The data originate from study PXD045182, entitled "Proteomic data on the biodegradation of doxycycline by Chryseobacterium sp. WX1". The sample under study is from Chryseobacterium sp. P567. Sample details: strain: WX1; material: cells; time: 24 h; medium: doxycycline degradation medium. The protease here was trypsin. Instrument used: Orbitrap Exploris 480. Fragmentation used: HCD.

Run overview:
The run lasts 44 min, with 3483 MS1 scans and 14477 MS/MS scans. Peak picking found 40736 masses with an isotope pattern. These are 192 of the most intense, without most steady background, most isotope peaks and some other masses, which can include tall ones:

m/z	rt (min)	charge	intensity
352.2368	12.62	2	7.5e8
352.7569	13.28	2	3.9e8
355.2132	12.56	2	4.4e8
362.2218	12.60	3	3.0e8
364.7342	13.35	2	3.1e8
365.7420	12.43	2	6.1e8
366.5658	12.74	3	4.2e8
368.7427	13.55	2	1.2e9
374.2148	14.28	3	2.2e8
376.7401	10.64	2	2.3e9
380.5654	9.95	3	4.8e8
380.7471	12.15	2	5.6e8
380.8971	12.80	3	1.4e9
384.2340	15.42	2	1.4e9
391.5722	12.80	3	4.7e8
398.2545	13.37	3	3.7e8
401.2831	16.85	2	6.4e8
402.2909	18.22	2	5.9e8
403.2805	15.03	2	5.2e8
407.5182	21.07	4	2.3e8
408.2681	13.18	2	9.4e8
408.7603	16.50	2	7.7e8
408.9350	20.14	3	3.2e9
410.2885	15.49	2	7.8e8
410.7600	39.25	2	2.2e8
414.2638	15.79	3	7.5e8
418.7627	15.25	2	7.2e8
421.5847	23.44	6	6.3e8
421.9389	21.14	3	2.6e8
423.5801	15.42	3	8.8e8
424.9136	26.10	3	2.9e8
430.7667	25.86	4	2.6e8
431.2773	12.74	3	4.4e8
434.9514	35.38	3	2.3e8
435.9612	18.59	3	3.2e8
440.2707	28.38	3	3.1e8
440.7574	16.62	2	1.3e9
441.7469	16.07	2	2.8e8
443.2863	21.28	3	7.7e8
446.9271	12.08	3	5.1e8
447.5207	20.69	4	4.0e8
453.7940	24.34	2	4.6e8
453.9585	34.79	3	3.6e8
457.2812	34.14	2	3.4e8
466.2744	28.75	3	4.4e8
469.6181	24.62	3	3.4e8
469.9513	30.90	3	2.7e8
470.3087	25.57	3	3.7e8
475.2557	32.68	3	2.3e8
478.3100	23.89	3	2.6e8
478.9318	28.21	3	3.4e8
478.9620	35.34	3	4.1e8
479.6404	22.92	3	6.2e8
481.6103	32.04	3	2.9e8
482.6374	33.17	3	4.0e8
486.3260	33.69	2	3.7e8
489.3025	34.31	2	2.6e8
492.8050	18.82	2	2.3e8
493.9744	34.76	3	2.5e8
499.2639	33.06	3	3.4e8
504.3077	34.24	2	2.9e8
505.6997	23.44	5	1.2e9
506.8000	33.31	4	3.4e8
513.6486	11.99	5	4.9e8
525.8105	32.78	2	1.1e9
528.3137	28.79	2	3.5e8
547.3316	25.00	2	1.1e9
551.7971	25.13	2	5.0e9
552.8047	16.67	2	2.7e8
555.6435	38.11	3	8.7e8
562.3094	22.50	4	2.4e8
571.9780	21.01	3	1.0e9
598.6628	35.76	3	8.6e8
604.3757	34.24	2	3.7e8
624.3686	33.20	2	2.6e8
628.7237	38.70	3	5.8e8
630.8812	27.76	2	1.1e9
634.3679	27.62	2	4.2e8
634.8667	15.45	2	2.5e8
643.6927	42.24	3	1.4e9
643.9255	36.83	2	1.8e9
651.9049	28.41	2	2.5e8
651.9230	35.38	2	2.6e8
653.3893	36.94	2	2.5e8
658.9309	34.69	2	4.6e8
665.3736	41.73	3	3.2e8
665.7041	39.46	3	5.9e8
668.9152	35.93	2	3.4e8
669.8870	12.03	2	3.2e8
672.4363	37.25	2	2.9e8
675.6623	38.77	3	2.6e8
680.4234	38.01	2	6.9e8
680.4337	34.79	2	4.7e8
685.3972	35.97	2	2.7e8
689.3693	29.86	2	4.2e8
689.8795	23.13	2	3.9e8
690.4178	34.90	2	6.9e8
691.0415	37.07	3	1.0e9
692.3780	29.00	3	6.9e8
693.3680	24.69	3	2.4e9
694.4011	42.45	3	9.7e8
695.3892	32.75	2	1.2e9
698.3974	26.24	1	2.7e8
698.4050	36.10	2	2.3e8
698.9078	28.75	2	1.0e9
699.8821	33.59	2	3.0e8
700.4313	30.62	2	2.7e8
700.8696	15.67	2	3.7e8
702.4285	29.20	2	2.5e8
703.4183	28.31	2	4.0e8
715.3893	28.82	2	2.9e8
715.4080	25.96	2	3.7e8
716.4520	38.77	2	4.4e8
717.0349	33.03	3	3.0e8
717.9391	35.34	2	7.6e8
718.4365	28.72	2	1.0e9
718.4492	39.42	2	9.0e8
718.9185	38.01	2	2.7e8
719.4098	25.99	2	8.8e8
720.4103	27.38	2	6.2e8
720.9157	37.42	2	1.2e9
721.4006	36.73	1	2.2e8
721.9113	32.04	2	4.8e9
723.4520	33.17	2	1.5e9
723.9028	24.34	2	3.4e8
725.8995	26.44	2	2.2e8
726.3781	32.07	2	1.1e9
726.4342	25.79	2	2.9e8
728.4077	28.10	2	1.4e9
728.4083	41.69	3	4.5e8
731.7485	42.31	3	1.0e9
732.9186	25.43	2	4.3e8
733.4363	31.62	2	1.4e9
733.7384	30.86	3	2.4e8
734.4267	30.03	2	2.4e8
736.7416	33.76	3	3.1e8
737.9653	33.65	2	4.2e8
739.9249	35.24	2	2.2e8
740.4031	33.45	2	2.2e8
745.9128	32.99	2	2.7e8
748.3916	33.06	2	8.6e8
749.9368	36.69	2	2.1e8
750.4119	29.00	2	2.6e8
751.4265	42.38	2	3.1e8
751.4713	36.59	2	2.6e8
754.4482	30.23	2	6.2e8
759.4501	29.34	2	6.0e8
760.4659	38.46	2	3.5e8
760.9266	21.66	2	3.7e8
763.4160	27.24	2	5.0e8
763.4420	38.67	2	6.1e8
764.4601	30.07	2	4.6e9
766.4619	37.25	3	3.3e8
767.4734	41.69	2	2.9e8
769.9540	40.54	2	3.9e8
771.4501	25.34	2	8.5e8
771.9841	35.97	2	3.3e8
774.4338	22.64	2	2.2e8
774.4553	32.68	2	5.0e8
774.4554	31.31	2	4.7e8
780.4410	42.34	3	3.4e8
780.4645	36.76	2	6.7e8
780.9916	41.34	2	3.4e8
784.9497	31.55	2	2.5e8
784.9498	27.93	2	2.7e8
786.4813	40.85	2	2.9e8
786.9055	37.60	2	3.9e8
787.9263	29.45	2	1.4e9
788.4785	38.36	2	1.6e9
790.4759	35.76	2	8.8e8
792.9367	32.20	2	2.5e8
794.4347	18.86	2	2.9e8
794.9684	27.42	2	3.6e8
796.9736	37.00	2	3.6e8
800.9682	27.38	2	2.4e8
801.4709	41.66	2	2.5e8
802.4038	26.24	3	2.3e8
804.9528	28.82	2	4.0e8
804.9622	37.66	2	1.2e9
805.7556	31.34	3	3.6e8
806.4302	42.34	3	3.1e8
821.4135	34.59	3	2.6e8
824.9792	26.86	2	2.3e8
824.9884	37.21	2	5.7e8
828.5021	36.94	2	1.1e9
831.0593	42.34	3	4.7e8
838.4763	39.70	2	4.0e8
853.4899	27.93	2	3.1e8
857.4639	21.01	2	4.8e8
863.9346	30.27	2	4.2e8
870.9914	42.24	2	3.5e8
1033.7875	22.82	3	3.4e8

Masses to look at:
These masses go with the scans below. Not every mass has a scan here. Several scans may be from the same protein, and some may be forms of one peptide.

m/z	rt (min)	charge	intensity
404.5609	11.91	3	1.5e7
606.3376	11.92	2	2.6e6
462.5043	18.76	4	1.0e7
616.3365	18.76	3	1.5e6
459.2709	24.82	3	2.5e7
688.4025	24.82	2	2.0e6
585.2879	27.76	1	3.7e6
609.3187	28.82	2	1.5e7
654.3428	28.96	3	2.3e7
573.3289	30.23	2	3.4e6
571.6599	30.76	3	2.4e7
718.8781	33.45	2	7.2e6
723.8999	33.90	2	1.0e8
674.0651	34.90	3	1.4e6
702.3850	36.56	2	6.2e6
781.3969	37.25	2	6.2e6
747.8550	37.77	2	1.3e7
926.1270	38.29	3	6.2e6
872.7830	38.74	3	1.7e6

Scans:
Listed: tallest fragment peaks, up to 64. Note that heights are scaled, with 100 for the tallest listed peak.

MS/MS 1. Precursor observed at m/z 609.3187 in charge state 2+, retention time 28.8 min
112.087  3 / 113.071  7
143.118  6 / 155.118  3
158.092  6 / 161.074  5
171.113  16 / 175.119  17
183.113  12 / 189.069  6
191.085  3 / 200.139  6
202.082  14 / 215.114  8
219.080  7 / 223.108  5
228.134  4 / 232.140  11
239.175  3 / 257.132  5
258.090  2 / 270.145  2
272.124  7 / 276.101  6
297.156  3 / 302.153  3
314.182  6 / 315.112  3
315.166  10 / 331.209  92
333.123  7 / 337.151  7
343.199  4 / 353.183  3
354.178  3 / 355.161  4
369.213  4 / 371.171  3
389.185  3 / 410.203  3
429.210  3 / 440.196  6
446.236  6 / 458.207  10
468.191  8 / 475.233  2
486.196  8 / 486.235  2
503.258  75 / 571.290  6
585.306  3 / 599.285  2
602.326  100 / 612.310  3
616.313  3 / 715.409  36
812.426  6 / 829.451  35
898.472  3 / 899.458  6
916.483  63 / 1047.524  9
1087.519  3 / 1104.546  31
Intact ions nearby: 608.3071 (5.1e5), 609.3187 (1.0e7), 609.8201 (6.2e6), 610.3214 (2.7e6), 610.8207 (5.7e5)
Fragment matches: 175.12 y1, 232.14 y2, 331.21 y3, 446.24 y4, 503.26 y5, 602.33 y6, 715.41 y7, 829.45 y8, 916.48 y9, 1047.52 y10, 1104.55 y11, 171.11 b2, 302.15 b3, 389.19 b4, 616.31 b6, 158.09 y1-NH3, 215.11 y2-NH3, 314.18 y3-NH3, 429.21 y4-NH3, 486.24 y5-NH3, 812.43 y8-NH3, 898.47 y9-H2O, 899.46 y9-NH3, 1087.52 y11-NH3, 371.17 b4-H2O, 599.29 b6-NH3, 143.12 a2, 161.07 internal GM-CO, 189.07 internal GM, 191.09 internal MS-CO, 200.14 internal NL-CO, 202.08 internal SN, 219.08 internal MS, 228.13 internal NL, 258.09 internal GMS-H2O, 272.12 internal VGD, 276.10 internal GMS, 297.16 internal SNL-H2O, 315.11 internal MSN-H2O, 315.17 internal SNL, 333.12 internal MSN, 112.09 immonium R-NH3
Call: LGMSNLVGDVGR, confident, 99%
Source protein: DUF6089 domain-containing protein (EU348_12750, A0A411DNQ2, Chryseobacterium indologenes)

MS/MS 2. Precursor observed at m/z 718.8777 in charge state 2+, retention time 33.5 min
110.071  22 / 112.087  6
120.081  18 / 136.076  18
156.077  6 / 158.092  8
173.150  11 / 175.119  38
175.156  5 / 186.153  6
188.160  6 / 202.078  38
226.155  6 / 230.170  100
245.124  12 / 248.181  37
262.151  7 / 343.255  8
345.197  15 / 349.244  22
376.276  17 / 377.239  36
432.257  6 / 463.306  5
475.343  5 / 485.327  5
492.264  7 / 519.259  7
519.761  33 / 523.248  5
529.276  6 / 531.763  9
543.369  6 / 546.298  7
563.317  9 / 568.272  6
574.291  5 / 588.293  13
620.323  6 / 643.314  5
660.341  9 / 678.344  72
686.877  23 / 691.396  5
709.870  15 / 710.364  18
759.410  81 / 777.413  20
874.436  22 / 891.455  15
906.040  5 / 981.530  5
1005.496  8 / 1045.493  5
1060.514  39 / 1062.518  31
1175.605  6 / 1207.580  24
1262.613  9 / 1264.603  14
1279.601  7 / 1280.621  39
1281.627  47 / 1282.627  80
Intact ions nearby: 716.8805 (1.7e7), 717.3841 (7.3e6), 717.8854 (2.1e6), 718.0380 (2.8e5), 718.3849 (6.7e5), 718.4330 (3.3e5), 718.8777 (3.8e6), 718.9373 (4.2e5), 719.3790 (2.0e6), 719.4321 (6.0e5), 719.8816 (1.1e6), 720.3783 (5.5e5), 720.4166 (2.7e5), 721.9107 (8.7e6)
Fragment matches: 175.12 y1, 262.15 y2, 432.26 y4, 546.30 y5, 660.34 y6, 759.41 y7, 874.44 y8, 1060.51 y9, 377.24 b1, 563.32 b2, 678.34 b3, 777.41 b4, 891.46 b5, 1005.50 b6, 1062.52 b7, 1175.61 b8, 158.09 y1-NH3, 245.12 y2-NH3, 529.28 y5-NH3, 643.31 y6-NH3, 1045.49 b7-NH3, 349.24 a1, 709.87 precursor-H2O^2+, 710.36 precursor-NH3^2+, 112.09 immonium R-NH3, 120.08 immonium F, 230.17 intact tag
Call: [TMT6plex]-FWDVNNGISR, confident, 99%
Source protein: Urocanate hydratase (hutU, A0A411DMG6, Chryseobacterium indologenes)

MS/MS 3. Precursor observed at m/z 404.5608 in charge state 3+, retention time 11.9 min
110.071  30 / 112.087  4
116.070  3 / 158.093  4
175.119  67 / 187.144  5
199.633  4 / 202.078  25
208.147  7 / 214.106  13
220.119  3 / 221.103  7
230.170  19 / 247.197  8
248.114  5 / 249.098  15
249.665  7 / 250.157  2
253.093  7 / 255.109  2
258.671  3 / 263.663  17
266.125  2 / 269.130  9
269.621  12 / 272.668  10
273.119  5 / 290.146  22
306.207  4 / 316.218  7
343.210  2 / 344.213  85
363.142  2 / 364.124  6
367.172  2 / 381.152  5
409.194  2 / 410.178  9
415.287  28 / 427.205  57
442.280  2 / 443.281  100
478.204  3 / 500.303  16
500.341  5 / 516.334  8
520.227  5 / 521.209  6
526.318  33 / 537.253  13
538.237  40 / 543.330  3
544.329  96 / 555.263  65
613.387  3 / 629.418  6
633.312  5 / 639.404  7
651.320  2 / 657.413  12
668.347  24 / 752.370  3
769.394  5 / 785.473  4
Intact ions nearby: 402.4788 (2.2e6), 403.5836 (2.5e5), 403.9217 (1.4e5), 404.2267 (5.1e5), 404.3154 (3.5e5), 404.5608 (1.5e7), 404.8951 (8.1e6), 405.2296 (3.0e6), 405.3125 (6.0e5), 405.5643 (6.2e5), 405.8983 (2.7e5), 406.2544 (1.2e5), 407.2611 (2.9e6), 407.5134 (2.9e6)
Fragment matches: 175.12 y1, 290.15 y2, 427.21 y3, 214.11 y3^2+, 555.26 y4, 668.35 y5, 769.39 y6, 344.21 b1, 443.28 b2, 544.33 b3, 657.41 b4, 785.47 b5, 158.09 y1-NH3, 273.12 y2-NH3, 409.19 y3-H2O, 410.18 y3-NH3, 537.25 y4-H2O, 538.24 y4-NH3, 269.13 y4-H2O^2+, 269.62 y4-NH3^2+, 651.32 y5-NH3, 752.37 y6-NH3, 526.32 b3-H2O, 639.40 b4-H2O, 316.22 a1, 415.29 a2, 516.33 a3, 629.42 a4, 253.09 internal HD, 266.13 internal QH, 381.15 internal QHD, 110.07 immonium H, 112.09 immonium R-NH3, 230.17 intact tag
Call: [TMT6plex]-NVTIQHDR, confident, 99%
Source protein: Uracil phosphoribosyltransferase (EU348_05710, A0A411DK23, Chryseobacterium indologenes)

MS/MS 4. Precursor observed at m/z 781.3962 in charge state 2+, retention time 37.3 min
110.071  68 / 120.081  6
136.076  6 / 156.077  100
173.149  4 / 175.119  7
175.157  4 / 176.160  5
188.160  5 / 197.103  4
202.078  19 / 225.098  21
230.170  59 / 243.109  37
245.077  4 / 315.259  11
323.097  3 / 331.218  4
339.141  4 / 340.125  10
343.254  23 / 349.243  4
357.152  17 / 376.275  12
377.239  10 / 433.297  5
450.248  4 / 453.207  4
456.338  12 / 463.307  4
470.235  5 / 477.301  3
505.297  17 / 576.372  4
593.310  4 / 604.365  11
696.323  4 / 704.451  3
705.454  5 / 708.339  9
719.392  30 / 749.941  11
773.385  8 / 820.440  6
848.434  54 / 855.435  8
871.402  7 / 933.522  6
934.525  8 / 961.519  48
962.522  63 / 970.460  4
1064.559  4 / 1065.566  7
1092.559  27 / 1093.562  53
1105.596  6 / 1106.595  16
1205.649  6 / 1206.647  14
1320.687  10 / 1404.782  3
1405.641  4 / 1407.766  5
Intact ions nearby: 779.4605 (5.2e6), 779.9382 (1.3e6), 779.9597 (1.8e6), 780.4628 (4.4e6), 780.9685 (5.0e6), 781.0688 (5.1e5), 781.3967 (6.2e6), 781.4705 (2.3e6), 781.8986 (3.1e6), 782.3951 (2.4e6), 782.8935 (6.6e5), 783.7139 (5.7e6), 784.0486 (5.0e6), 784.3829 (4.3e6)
Fragment matches: 156.08 y1, 243.11 y2, 357.15 y3, 470.24 y4, 377.24 b1, 505.30 b2, 604.37 b3, 719.39 b4, 848.43 b5, 961.52 b6, 1092.56 b7, 1205.65 b8, 225.10 y2-H2O, 339.14 y3-H2O, 340.13 y3-NH3, 453.21 y4-NH3, 349.24 a1, 477.30 a2, 576.37 a3, 820.44 a5, 933.52 a6, 1064.56 a7, 245.08 internal DE, 110.07 immonium H, 120.08 immonium F, 230.17 intact tag
Call: [TMT6plex]-FQVDELMINSH, confident, 99%
Source protein: Luciferase-like monooxygenase (EU348_05950, A0A411DK86, Chryseobacterium indologenes)

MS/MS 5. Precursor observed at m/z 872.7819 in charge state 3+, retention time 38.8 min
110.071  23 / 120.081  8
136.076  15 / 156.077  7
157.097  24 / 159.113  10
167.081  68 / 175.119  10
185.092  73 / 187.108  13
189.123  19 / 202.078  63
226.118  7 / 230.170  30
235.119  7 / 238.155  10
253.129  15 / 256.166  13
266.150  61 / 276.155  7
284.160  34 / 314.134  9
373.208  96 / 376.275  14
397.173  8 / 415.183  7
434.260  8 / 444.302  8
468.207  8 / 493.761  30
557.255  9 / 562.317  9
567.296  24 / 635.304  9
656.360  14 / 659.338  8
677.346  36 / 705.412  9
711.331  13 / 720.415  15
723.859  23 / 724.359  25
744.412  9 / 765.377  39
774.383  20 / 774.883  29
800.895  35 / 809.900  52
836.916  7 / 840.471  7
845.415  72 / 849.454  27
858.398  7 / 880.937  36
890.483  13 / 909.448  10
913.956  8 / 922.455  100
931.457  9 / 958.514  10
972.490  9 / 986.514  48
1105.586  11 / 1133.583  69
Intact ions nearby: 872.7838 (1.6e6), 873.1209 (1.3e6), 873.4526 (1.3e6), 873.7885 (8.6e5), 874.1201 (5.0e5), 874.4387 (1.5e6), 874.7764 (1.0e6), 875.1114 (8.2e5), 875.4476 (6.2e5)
Fragment matches: 189.12 y2, 276.16 y3, 373.21 y4, 656.36 y7, 444.30 b2, 720.42 b4, 849.45 b5, 986.51 b6, 493.76 b6^2+, 1133.58 b7, 567.30 b7^2+, 659.34 b9^2+, 723.86 b10^2+, 774.38 b11^2+, 809.90 b12^2+, 845.42 b13^2+, 880.94 b14^2+, 931.46 b15^2+, 765.38 b11-H2O^2+, 800.90 b12-H2O^2+, 922.46 b15-H2O^2+, 958.51 a6, 1105.59 a7, 157.10 internal PS-CO, 159.11 internal SV-CO, 167.08 internal PS-H2O, 185.09 internal PS, 187.11 internal SV, 266.15 internal VPS-H2O, 284.16 internal VPS, 314.13 internal PSE, 415.18 internal PSET, 557.26 internal PSETAA, 110.07 immonium H, 120.08 immonium F, 230.17 intact tag, 724.36 b10^2+ 13C, 774.88 b11^2+ 13C
Call: [TMT6plex]-TIFEEHFPSETAAATVPSVPSVA, confident, 99%
Source protein: asparagine synthase (glutamine-hydrolyzing) (EU348_15350, A0A411DQ89, Chryseobacterium indologenes)

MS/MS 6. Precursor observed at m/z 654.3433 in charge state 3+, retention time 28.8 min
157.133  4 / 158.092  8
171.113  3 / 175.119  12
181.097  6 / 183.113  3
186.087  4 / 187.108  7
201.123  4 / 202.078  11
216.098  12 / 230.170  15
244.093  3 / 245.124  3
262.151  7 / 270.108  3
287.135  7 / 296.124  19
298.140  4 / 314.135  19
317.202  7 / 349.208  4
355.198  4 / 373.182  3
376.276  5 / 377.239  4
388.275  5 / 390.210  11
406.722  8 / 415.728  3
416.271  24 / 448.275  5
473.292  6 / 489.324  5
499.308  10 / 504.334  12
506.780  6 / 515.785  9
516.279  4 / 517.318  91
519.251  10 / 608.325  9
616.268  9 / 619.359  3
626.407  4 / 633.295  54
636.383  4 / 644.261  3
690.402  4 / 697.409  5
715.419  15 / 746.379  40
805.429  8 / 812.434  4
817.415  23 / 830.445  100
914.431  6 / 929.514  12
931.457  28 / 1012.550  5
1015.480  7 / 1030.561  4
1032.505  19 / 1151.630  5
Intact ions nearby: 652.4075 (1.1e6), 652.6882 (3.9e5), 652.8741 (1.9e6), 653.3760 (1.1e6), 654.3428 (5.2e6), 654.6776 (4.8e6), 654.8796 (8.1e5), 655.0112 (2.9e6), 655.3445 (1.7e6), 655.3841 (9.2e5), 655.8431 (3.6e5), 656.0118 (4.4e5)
Fragment matches: 175.12 y1, 262.15 y2, 390.21 y3, 519.25 y4, 633.30 y5, 746.38 y6, 817.42 y7, 931.46 y8, 1032.51 y9, 317.20 b1, 416.27 b2, 517.32 b3, 715.42 b5, 830.45 b6, 929.51 b7, 1030.56 b8, 158.09 y1-NH3, 245.12 y2-NH3, 373.18 y3-NH3, 616.27 y5-NH3, 914.43 y8-NH3, 1015.48 y9-NH3, 499.31 b3-H2O, 697.41 b5-H2O, 812.43 b6-H2O, 1012.55 b8-H2O, 388.28 a2, 489.32 a3, 183.11 internal VT-H2O, 186.09 internal NA, 201.12 internal VT, 216.10 internal TN, 244.09 internal NE, 287.14 internal TNA, 296.12 internal PTD-H2O, 314.14 internal PTD, 230.17 intact tag
Call: [TMT6plex]-SVTPTDVTNAINEQSR, confident, 99%
Source protein: Efflux RND transporter permease subunit (EU348_22145, A0A411DTR5, Chryseobacterium indologenes)

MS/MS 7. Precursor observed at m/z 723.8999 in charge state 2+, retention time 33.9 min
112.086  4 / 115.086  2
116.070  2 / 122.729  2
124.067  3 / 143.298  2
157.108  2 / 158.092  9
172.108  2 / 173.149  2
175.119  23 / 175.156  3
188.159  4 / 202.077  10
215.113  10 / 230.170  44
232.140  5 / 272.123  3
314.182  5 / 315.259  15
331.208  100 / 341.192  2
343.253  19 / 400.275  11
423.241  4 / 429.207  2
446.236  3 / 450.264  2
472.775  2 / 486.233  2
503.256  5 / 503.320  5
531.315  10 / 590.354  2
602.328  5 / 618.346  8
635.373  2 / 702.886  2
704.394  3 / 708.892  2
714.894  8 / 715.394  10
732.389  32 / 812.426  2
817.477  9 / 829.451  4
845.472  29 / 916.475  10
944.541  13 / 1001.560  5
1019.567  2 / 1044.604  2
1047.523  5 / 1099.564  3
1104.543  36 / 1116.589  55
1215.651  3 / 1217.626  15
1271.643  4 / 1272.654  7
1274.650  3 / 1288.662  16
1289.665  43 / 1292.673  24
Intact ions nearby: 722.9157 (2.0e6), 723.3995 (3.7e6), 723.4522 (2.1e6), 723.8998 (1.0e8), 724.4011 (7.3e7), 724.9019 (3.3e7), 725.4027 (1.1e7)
Relative to scan 1, this peptide measures about 229.16 Da heavier. Shared peaks include scan 1's y3, y4, y5, y6, y8, y9, y10 and y11. Shifted by that mass: scan 1's b2 to 400.28, b3 to 531.32, b4 to 618.35, b6 to 845.47.
Fragment matches: 175.12 y1, 232.14 y2, 331.21 y3, 446.24 y4, 503.26 y5, 602.33 y6, 829.45 y8, 916.48 y9, 1047.52 y10, 1104.54 y11, 343.25 b1, 400.28 b2, 531.32 b3, 618.35 b4, 732.39 b5, 845.47 b6, 944.54 b7, 1001.56 b8, 1116.59 b9, 1215.65 b10, 157.11 y1-H2O, 158.09 y1-NH3, 215.11 y2-NH3, 314.18 y3-NH3, 429.21 y4-NH3, 486.23 y5-NH3, 812.43 y8-NH3, 1099.56 b9-NH3, 315.26 a1, 503.32 a3, 590.35 a4, 704.39 a5, 817.48 a6, 714.89 precursor-H2O^2+, 272.12 internal VGD, 112.09 immonium R-NH3, 230.17 intact tag, 715.39 precursor-H2O^2+ 13C
Call: [TMT6plex]-LGMSNLVGDVGR, confident, 99%
Source protein: DUF6089 domain-containing protein (EU348_12750, A0A411DNQ2, Chryseobacterium indologenes)

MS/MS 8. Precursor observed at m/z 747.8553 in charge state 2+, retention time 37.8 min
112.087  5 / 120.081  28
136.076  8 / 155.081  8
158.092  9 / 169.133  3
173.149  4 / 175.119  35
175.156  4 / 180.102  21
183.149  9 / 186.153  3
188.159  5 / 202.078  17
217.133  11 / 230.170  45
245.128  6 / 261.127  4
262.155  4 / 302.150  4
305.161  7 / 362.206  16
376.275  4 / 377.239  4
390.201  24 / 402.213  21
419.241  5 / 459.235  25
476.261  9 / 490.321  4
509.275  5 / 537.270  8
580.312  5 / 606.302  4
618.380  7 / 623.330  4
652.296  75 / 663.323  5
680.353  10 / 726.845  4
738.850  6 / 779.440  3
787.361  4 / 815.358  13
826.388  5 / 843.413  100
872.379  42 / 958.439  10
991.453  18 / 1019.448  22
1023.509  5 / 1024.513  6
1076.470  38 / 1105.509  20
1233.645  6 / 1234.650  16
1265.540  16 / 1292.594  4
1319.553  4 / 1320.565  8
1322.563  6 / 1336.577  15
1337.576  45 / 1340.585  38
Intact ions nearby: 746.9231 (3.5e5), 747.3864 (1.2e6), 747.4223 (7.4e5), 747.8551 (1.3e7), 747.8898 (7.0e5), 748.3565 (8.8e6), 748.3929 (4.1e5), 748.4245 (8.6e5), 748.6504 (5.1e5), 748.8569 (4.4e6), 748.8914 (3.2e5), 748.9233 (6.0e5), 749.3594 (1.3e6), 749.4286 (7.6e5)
Fragment matches: 175.12 y1, 419.24 y3, 476.26 y4, 623.33 y5, 680.35 y6, 843.41 y7, 958.44 y8, 1105.51 y9, 390.20 b1, 537.27 b2, 652.30 b3, 815.36 b4, 872.38 b5, 1019.45 b6, 1076.47 b7, 158.09 y1-NH3, 305.16 y2-NH3, 402.21 y3-NH3, 459.24 y4-NH3, 606.30 y5-NH3, 663.32 y6-NH3, 826.39 y7-NH3, 362.21 a1, 509.28 a2, 787.36 a4, 991.45 a6, 738.85 precursor-H2O^2+, 155.08 internal GP, 217.13 internal PF-CO, 245.13 internal PF, 302.15 internal FGP, 112.09 immonium R-NH3, 120.08 immonium F, 136.08 immonium Y, 230.17 intact tag
Call: [TMT6plex]-C[Carbamidomethyl]FDYGFGPFR, confident, 99%
Source protein: Urocanate hydratase (hutU, A0A411DMG6, Chryseobacterium indologenes)

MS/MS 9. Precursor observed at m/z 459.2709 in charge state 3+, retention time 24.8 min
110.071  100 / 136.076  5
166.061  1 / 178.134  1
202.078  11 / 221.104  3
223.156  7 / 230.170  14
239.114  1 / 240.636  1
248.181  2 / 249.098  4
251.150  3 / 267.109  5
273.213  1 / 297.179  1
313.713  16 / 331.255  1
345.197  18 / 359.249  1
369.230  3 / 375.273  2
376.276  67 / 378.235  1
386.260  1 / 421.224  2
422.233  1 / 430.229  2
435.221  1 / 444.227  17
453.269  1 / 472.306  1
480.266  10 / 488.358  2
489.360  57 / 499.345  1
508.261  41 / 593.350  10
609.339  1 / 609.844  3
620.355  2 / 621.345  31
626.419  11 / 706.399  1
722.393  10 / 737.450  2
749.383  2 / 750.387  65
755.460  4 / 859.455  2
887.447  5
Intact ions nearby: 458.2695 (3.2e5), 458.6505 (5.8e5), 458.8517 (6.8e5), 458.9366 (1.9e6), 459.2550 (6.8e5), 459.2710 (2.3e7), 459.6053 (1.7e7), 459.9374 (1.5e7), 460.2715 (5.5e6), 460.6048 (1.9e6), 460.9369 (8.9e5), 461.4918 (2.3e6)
Fragment matches: 376.28 y1, 489.36 y2, 626.42 y3, 313.71 y3^2+, 755.46 y4, 378.24 y4^2+, 345.20 b1, 508.26 b2, 621.35 b3, 750.39 b4, 887.45 b5, 444.23 b5^2+, 359.25 y1-NH3, 737.45 y4-H2O, 369.23 y4-H2O^2+, 435.22 b5-H2O^2+, 480.27 a2, 593.35 a3, 722.39 a4, 859.46 a5, 453.27 precursor-H2O^3+, 223.16 internal HI-CO, 239.11 internal EH-CO, 249.10 internal EH-H2O, 251.15 internal HI, 267.11 internal EH, 110.07 immonium H, 136.08 immonium Y, 230.17 intact tag
Call: [TMT6plex]-DYIEHIK[TMT6plex], confident, 98%
Source protein: Glycosyltransferase (EG352_21890, A0AAD0YW64, Chryseobacterium indologenes)

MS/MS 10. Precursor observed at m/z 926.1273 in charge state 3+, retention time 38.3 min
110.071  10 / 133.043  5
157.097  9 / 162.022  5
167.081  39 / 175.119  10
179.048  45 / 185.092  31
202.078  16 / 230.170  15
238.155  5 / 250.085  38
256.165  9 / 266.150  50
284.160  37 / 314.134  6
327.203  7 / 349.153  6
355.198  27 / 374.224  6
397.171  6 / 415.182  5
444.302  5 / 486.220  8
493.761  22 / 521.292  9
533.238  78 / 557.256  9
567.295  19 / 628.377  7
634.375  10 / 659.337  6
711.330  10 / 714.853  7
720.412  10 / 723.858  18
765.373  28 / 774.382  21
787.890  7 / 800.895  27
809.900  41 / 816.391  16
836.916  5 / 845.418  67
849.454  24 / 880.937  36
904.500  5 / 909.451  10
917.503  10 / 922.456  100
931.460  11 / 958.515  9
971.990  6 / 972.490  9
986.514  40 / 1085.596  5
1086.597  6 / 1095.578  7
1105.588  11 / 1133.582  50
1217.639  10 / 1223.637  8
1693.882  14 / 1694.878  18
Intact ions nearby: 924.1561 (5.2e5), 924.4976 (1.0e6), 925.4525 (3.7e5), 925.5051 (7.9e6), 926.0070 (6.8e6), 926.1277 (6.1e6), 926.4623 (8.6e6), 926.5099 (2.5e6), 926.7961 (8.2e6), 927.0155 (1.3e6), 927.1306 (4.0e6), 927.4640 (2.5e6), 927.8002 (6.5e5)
Compared with scan 5, the neutral mass is about 160.04 Da heavier. Shared peaks include scan 5's b7^2+, b9^2+, b10^2+, b11^2+, b12^2+, b13^2+, b14^2+ and b15^2+. Moved by the same mass: scan 5's y2 to 349.15 (y3 here), y4 to 533.24 (y5 here), y7 to 816.39 (y8 here).
Fragment matches: 179.05 y1, 250.09 y2, 349.15 y3, 533.24 y5, 816.39 y8, 444.30 b2, 720.41 b4, 849.45 b5, 986.51 b6, 493.76 b6^2+, 1133.58 b7, 567.30 b7^2+, 659.34 b9^2+, 723.86 b10^2+, 774.38 b11^2+, 809.90 b12^2+, 845.42 b13^2+, 880.94 b14^2+, 931.46 b15^2+, 714.85 b10-H2O^2+, 765.37 b11-H2O^2+, 800.90 b12-H2O^2+, 922.46 b15-H2O^2+, 971.99 b16-H2O^2+, 958.52 a6, 1105.59 a7, 157.10 internal PS-CO, 167.08 internal PS-H2O, 185.09 internal PS, 266.15 internal VPS-H2O, 284.16 internal VPS, 314.13 internal PSE, 355.20 internal PSVA, 415.18 internal PSET, 486.22 internal PSETA, 557.26 internal PSETAA, 110.07 immonium H, 133.04 immonium C(cam), 230.17 intact tag, 972.49 b16-H2O^2+ 13C
Call: [TMT6plex]-TIFEEHFPSETAAATVPSVPSVAC[Carbamidomethyl], confident, 99%
Source protein: asparagine synthase (glutamine-hydrolyzing) (EU348_15350, A0A411DQ89, Chryseobacterium indologenes)

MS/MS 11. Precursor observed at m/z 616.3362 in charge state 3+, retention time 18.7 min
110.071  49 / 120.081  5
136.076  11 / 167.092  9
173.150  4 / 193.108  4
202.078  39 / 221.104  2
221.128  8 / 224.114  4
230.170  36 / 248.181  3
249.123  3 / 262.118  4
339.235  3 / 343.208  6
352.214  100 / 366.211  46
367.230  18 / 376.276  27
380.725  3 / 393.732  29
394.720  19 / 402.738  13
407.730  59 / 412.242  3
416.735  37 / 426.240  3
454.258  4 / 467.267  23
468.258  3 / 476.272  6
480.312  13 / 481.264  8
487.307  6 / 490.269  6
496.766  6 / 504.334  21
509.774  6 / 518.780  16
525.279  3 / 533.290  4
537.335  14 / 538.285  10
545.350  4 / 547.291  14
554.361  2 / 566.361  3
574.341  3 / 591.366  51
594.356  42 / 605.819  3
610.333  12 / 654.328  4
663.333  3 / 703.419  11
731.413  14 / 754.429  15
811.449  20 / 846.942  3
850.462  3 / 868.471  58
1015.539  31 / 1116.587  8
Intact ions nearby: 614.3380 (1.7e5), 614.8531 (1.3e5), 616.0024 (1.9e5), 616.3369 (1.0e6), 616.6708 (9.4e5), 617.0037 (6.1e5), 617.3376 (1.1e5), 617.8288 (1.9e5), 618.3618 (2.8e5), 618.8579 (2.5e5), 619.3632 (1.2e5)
Fragment matches: 376.28 y1, 504.33 y2, 591.37 y3, 754.43 y4, 811.45 y5, 868.47 y6, 1015.54 y7, 1116.59 y8, 367.23 b1, 480.31 b2, 537.34 b3, 594.36 b4, 731.41 b5, 366.21 b5^2+, 416.74 b6^2+, 490.27 b7^2+, 518.78 b8^2+, 547.29 b9^2+, 487.31 y2-NH3, 574.34 y3-NH3, 850.46 y6-H2O, 407.73 b6-H2O^2+, 481.26 b7-H2O^2+, 509.77 b8-H2O^2+, 538.29 b9-H2O^2+, 663.33 b11-H2O^2+, 339.24 a1, 566.36 a4, 703.42 a5, 610.33 precursor-H2O^3+, 221.13 internal TF-CO, 249.12 internal TF, 262.12 internal FGG, 110.07 immonium H, 120.08 immonium F, 136.08 immonium Y, 230.17 intact tag
Call: [TMT6plex]-HLGGHTFGGYSQK[TMT6plex], confident, 99%
Source protein: Hydroxyacid dehydrogenase (AOB46_06295, A0A0N0IX01, Chryseobacterium indologenes)

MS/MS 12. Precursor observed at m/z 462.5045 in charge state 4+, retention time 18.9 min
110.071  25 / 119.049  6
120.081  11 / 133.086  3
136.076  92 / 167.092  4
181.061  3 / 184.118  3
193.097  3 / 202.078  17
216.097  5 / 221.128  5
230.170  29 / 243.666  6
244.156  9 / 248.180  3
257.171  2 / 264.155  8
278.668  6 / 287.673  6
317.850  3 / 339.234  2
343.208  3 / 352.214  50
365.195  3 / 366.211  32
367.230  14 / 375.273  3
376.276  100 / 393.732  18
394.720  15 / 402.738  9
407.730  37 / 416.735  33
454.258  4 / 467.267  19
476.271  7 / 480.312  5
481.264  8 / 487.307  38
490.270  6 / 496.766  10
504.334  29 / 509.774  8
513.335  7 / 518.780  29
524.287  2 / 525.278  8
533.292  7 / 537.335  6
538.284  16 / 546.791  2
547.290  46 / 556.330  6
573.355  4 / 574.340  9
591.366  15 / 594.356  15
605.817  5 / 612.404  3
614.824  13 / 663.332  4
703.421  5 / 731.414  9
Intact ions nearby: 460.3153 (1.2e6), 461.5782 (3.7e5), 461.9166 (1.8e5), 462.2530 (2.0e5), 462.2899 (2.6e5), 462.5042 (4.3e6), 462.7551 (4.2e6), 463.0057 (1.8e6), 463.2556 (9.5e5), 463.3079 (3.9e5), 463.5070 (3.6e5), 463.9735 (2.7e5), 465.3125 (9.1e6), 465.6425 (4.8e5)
Same neutral mass as scan 11, in a different charge state and at about the same time. Recurring here: that scan's b5^2+, b6^2+, b7^2+, b8^2+, b9^2+, y1, y2 and y3.
Fragment matches: 376.28 y1, 504.33 y2, 591.37 y3, 367.23 b1, 184.12 b1^2+, 480.31 b2, 537.34 b3, 594.36 b4, 731.41 b5, 366.21 b5^2+, 416.74 b6^2+, 490.27 b7^2+, 518.78 b8^2+, 547.29 b9^2+, 365.20 b9^3+, 487.31 y2-NH3, 244.16 y2-NH3^2+, 573.36 y3-H2O, 574.34 y3-NH3, 287.67 y3-NH3^2+, 407.73 b6-H2O^2+, 481.26 b7-H2O^2+, 509.77 b8-H2O^2+, 538.28 b9-H2O^2+, 663.33 b11-H2O^2+, 339.23 a1, 703.42 a5, 216.10 internal SQ, 110.07 immonium H, 120.08 immonium F, 136.08 immonium Y, 230.17 intact tag
Call: [TMT6plex]-HLGGHTFGGYSQK[TMT6plex], confident, 99%
Source protein: Hydroxyacid dehydrogenase (AOB46_06295, A0A0N0IX01, Chryseobacterium indologenes)

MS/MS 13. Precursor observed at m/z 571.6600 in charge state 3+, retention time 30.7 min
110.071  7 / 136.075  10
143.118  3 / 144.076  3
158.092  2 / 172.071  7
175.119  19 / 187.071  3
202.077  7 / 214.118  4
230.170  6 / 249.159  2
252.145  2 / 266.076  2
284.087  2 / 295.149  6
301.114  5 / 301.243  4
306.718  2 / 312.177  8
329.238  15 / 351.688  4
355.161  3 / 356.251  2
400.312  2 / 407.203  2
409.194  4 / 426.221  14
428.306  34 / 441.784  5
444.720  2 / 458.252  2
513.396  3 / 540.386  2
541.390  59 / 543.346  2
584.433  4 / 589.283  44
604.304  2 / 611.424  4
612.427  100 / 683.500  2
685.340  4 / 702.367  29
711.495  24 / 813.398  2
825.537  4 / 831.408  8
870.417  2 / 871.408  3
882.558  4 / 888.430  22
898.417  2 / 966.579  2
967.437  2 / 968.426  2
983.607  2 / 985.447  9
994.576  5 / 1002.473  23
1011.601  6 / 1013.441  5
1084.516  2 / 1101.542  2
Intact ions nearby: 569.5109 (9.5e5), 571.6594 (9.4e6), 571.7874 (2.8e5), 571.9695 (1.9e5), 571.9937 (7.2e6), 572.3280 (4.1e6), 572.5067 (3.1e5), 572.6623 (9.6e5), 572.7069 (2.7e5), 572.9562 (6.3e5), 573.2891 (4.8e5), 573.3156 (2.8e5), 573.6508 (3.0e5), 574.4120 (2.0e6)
Fragment matches: 175.12 y1, 312.18 y2, 426.22 y3, 589.28 y4, 295.15 y4^2+, 702.37 y5, 351.69 y5^2+, 831.41 y6, 888.43 y7, 444.72 y7^2+, 1002.47 y8, 1101.54 y9, 329.24 b1, 428.31 b2, 541.39 b3, 612.43 b4, 711.50 b5, 825.54 b6, 882.56 b7, 1011.60 b8, 158.09 y1-NH3, 409.19 y3-NH3, 685.34 y5-NH3, 813.40 y6-H2O, 407.20 y6-H2O^2+, 870.42 y7-H2O, 871.41 y7-NH3, 985.45 y8-NH3, 1084.52 y9-NH3, 994.58 b8-NH3, 301.24 a1, 400.31 a2, 513.40 a3, 584.43 a4, 683.50 a5, 983.61 a8, 144.08 internal NG-CO, 172.07 internal NG, 187.07 internal GE, 214.12 internal VN, 301.11 internal NGE, 110.07 immonium H, 136.08 immonium Y, 230.17 intact tag
Call: [TMT6plex]-VVLAVNGEIYNHR, confident, 99%
Source protein: asparagine synthase (glutamine-hydrolyzing) (EU348_15350, A0A411DQ89, Chryseobacterium indologenes)

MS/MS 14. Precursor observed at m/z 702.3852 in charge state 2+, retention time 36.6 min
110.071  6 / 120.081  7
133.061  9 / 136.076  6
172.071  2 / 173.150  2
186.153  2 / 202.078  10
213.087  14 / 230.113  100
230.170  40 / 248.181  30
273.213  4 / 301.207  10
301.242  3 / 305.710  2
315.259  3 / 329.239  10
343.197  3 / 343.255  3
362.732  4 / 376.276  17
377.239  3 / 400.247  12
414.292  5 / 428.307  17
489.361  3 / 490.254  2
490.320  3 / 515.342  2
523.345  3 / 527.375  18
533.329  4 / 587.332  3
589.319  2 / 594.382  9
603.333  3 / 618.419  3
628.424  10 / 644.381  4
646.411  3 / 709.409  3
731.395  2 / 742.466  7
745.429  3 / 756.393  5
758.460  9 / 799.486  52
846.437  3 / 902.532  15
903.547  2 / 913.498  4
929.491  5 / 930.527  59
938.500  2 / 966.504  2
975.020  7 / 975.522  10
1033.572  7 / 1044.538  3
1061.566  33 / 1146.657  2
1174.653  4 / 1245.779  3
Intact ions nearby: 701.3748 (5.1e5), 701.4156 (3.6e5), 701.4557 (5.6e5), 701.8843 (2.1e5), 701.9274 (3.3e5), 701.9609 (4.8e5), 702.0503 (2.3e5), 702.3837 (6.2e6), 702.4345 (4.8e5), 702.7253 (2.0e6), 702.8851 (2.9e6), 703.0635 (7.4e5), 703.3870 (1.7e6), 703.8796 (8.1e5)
Fragment matches: 133.06 y1, 230.11 y2, 343.20 y3, 329.24 b1, 428.31 b2, 527.38 b3, 628.42 b4, 742.47 b5, 799.49 b6, 930.53 b7, 1061.57 b8, 1174.65 b9, 213.09 y2-NH3, 913.50 b7-NH3, 1044.54 b8-NH3, 301.24 a1, 902.53 a7, 1033.57 a8, 1146.66 a9, 172.07 internal NG, 230.17 intact tag
Call: [TMT6plex]-VVVTNGMMIPN, confident, 99%
Source protein: Urocanate hydratase (hutU, A0A411DMG6, Chryseobacterium indologenes)

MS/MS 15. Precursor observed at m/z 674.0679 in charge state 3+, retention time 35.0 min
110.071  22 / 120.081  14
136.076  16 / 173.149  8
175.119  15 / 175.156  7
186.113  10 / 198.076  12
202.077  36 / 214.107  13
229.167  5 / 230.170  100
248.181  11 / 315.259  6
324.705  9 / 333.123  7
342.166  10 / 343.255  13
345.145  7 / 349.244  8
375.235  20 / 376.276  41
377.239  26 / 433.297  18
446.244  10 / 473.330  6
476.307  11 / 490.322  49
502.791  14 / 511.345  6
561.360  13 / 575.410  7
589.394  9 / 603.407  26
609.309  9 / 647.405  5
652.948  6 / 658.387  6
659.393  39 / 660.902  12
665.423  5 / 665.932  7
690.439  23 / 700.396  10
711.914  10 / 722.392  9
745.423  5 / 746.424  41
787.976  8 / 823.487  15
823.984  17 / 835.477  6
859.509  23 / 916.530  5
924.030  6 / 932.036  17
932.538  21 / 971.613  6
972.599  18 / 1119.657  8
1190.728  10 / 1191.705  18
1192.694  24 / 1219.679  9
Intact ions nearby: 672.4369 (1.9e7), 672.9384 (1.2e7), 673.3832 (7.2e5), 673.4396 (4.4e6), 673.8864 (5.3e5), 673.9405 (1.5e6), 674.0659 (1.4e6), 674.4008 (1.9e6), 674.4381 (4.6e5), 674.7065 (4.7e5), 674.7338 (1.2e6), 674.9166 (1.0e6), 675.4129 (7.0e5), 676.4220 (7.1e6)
Fragment matches: 175.12 y1, 375.24 y3, 700.40 y6, 787.98 y11^2+, 446.24 b2, 609.31 b3, 722.39 b4, 835.48 b5, 660.90 b7^2+, 823.49 b10^2+, 136.08 immonium Y, 230.17 intact tag, 823.98 b10^2+ 13C
Call: [TMT6plex]-TN[Deamidated]YILQK[TMT6plex]PLDLSR, tentative, 50%
Source protein: DUF6089 domain-containing protein (EU348_12750, A0A411DNQ2, Chryseobacterium indologenes), if the peptide is right

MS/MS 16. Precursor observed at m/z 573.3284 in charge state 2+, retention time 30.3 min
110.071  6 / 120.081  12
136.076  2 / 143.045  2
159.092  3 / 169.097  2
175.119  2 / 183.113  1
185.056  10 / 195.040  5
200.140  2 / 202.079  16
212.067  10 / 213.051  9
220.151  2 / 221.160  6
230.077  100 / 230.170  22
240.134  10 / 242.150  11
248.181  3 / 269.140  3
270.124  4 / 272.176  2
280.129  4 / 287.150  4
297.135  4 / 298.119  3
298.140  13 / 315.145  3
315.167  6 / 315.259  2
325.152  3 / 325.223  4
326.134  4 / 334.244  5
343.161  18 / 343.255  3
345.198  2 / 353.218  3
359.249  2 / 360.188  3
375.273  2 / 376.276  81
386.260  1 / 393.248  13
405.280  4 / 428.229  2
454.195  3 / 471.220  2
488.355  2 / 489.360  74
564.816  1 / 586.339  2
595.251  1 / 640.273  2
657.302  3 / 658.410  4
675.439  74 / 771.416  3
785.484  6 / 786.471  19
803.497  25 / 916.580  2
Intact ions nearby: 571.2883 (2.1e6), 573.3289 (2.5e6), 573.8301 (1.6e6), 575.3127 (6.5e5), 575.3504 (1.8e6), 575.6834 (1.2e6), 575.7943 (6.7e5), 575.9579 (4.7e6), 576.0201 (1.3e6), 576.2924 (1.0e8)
Fragment matches: 376.28 y1, 489.36 y2, 675.44 y3, 803.50 y4, 916.58 y5, 230.08 b2, 343.16 b3, 471.22 b4, 657.30 b5, 359.25 y1-NH3, 658.41 y3-NH3, 785.48 y4-H2O, 786.47 y4-NH3, 212.07 b2-H2O, 213.05 b2-NH3, 325.15 b3-H2O, 326.13 b3-NH3, 454.20 b4-NH3, 640.27 b5-NH3, 315.17 a3, 564.82 precursor-NH3^2+, 242.15 internal IQ, 287.15 internal QW-CO, 315.15 internal QW, 428.23 internal IQW, 159.09 immonium W, 230.17 intact tag
Call: DNIQWIK[TMT6plex], confident, 99%
Source protein: Urocanate hydratase (hutU, A0A411DMG6, Chryseobacterium indologenes)

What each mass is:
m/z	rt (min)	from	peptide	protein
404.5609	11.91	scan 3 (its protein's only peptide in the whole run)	[TMT6plex]-NVTIQHDR	Uracil phosphoribosyltransferase (A0A411DK23) (rests on one peptide)
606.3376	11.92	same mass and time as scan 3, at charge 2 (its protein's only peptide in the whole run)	[TMT6plex]-NVTIQHDR	Uracil phosphoribosyltransferase (A0A411DK23) (rests on one peptide)
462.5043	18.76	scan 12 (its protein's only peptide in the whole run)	[TMT6plex]-HLGGHTFGGYSQK[TMT6plex]	Hydroxyacid dehydrogenase (A0A0N0IX01) (rests on one peptide)
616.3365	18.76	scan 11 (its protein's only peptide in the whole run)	[TMT6plex]-HLGGHTFGGYSQK[TMT6plex]	Hydroxyacid dehydrogenase (A0A0N0IX01) (rests on one peptide)
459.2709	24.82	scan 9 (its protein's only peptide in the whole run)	[TMT6plex]-DYIEHIK[TMT6plex]	Glycosyltransferase (A0AAD0YW64) (rests on one peptide)
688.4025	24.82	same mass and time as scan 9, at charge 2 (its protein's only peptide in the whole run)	[TMT6plex]-DYIEHIK[TMT6plex]	Glycosyltransferase (A0AAD0YW64) (rests on one peptide)
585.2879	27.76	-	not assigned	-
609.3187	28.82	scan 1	LGMSNLVGDVGR	DUF6089 domain-containing protein (A0A411DNQ2)
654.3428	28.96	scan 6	[TMT6plex]-SVTPTDVTNAINEQSR	Efflux RND transporter permease subunit (A0A411DTR5)
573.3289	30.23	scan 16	DNIQWIK[TMT6plex]	hutU
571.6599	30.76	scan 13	[TMT6plex]-VVLAVNGEIYNHR	asparagine synthase (glutamine-hydrolyzing) (A0A411DQ89)
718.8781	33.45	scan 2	[TMT6plex]-FWDVNNGISR	hutU
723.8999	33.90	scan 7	[TMT6plex]-LGMSNLVGDVGR	DUF6089 domain-containing protein (A0A411DNQ2)
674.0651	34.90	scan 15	[TMT6plex]-TN[Deamidated]YILQK[TMT6plex]PLDLSR (uncertain)	DUF6089 domain-containing protein (A0A411DNQ2), if the peptide is right
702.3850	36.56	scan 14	[TMT6plex]-VVVTNGMMIPN	hutU
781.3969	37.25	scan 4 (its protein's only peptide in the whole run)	[TMT6plex]-FQVDELMINSH	Luciferase-like monooxygenase (A0A411DK86) (rests on one peptide)
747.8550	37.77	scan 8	[TMT6plex]-C[Carbamidomethyl]FDYGFGPFR	hutU
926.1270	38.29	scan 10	[TMT6plex]-TIFEEHFPSETAAATVPSVPSVAC[Carbamidomethyl]	asparagine synthase (glutamine-hydrolyzing) (A0A411DQ89)
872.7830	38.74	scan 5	[TMT6plex]-TIFEEHFPSETAAATVPSVPSVA	asparagine synthase (glutamine-hydrolyzing) (A0A411DQ89)

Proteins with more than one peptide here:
- Scans 2, 8, 14 and 16: 4 peptides of Urocanate hydratase (hutU, A0A411DMG6, Chryseobacterium indologenes). These scans cover residues 173-183, 435-444, 483-489 and 616-625 of its 661 residues.
- Scans 5, 10 and 13: 3 peptides of asparagine synthase (glutamine-hydrolyzing) (EU348_15350, A0A411DQ89, Chryseobacterium indologenes). These scans cover residues 70-82 and 502-525 of its 555 residues.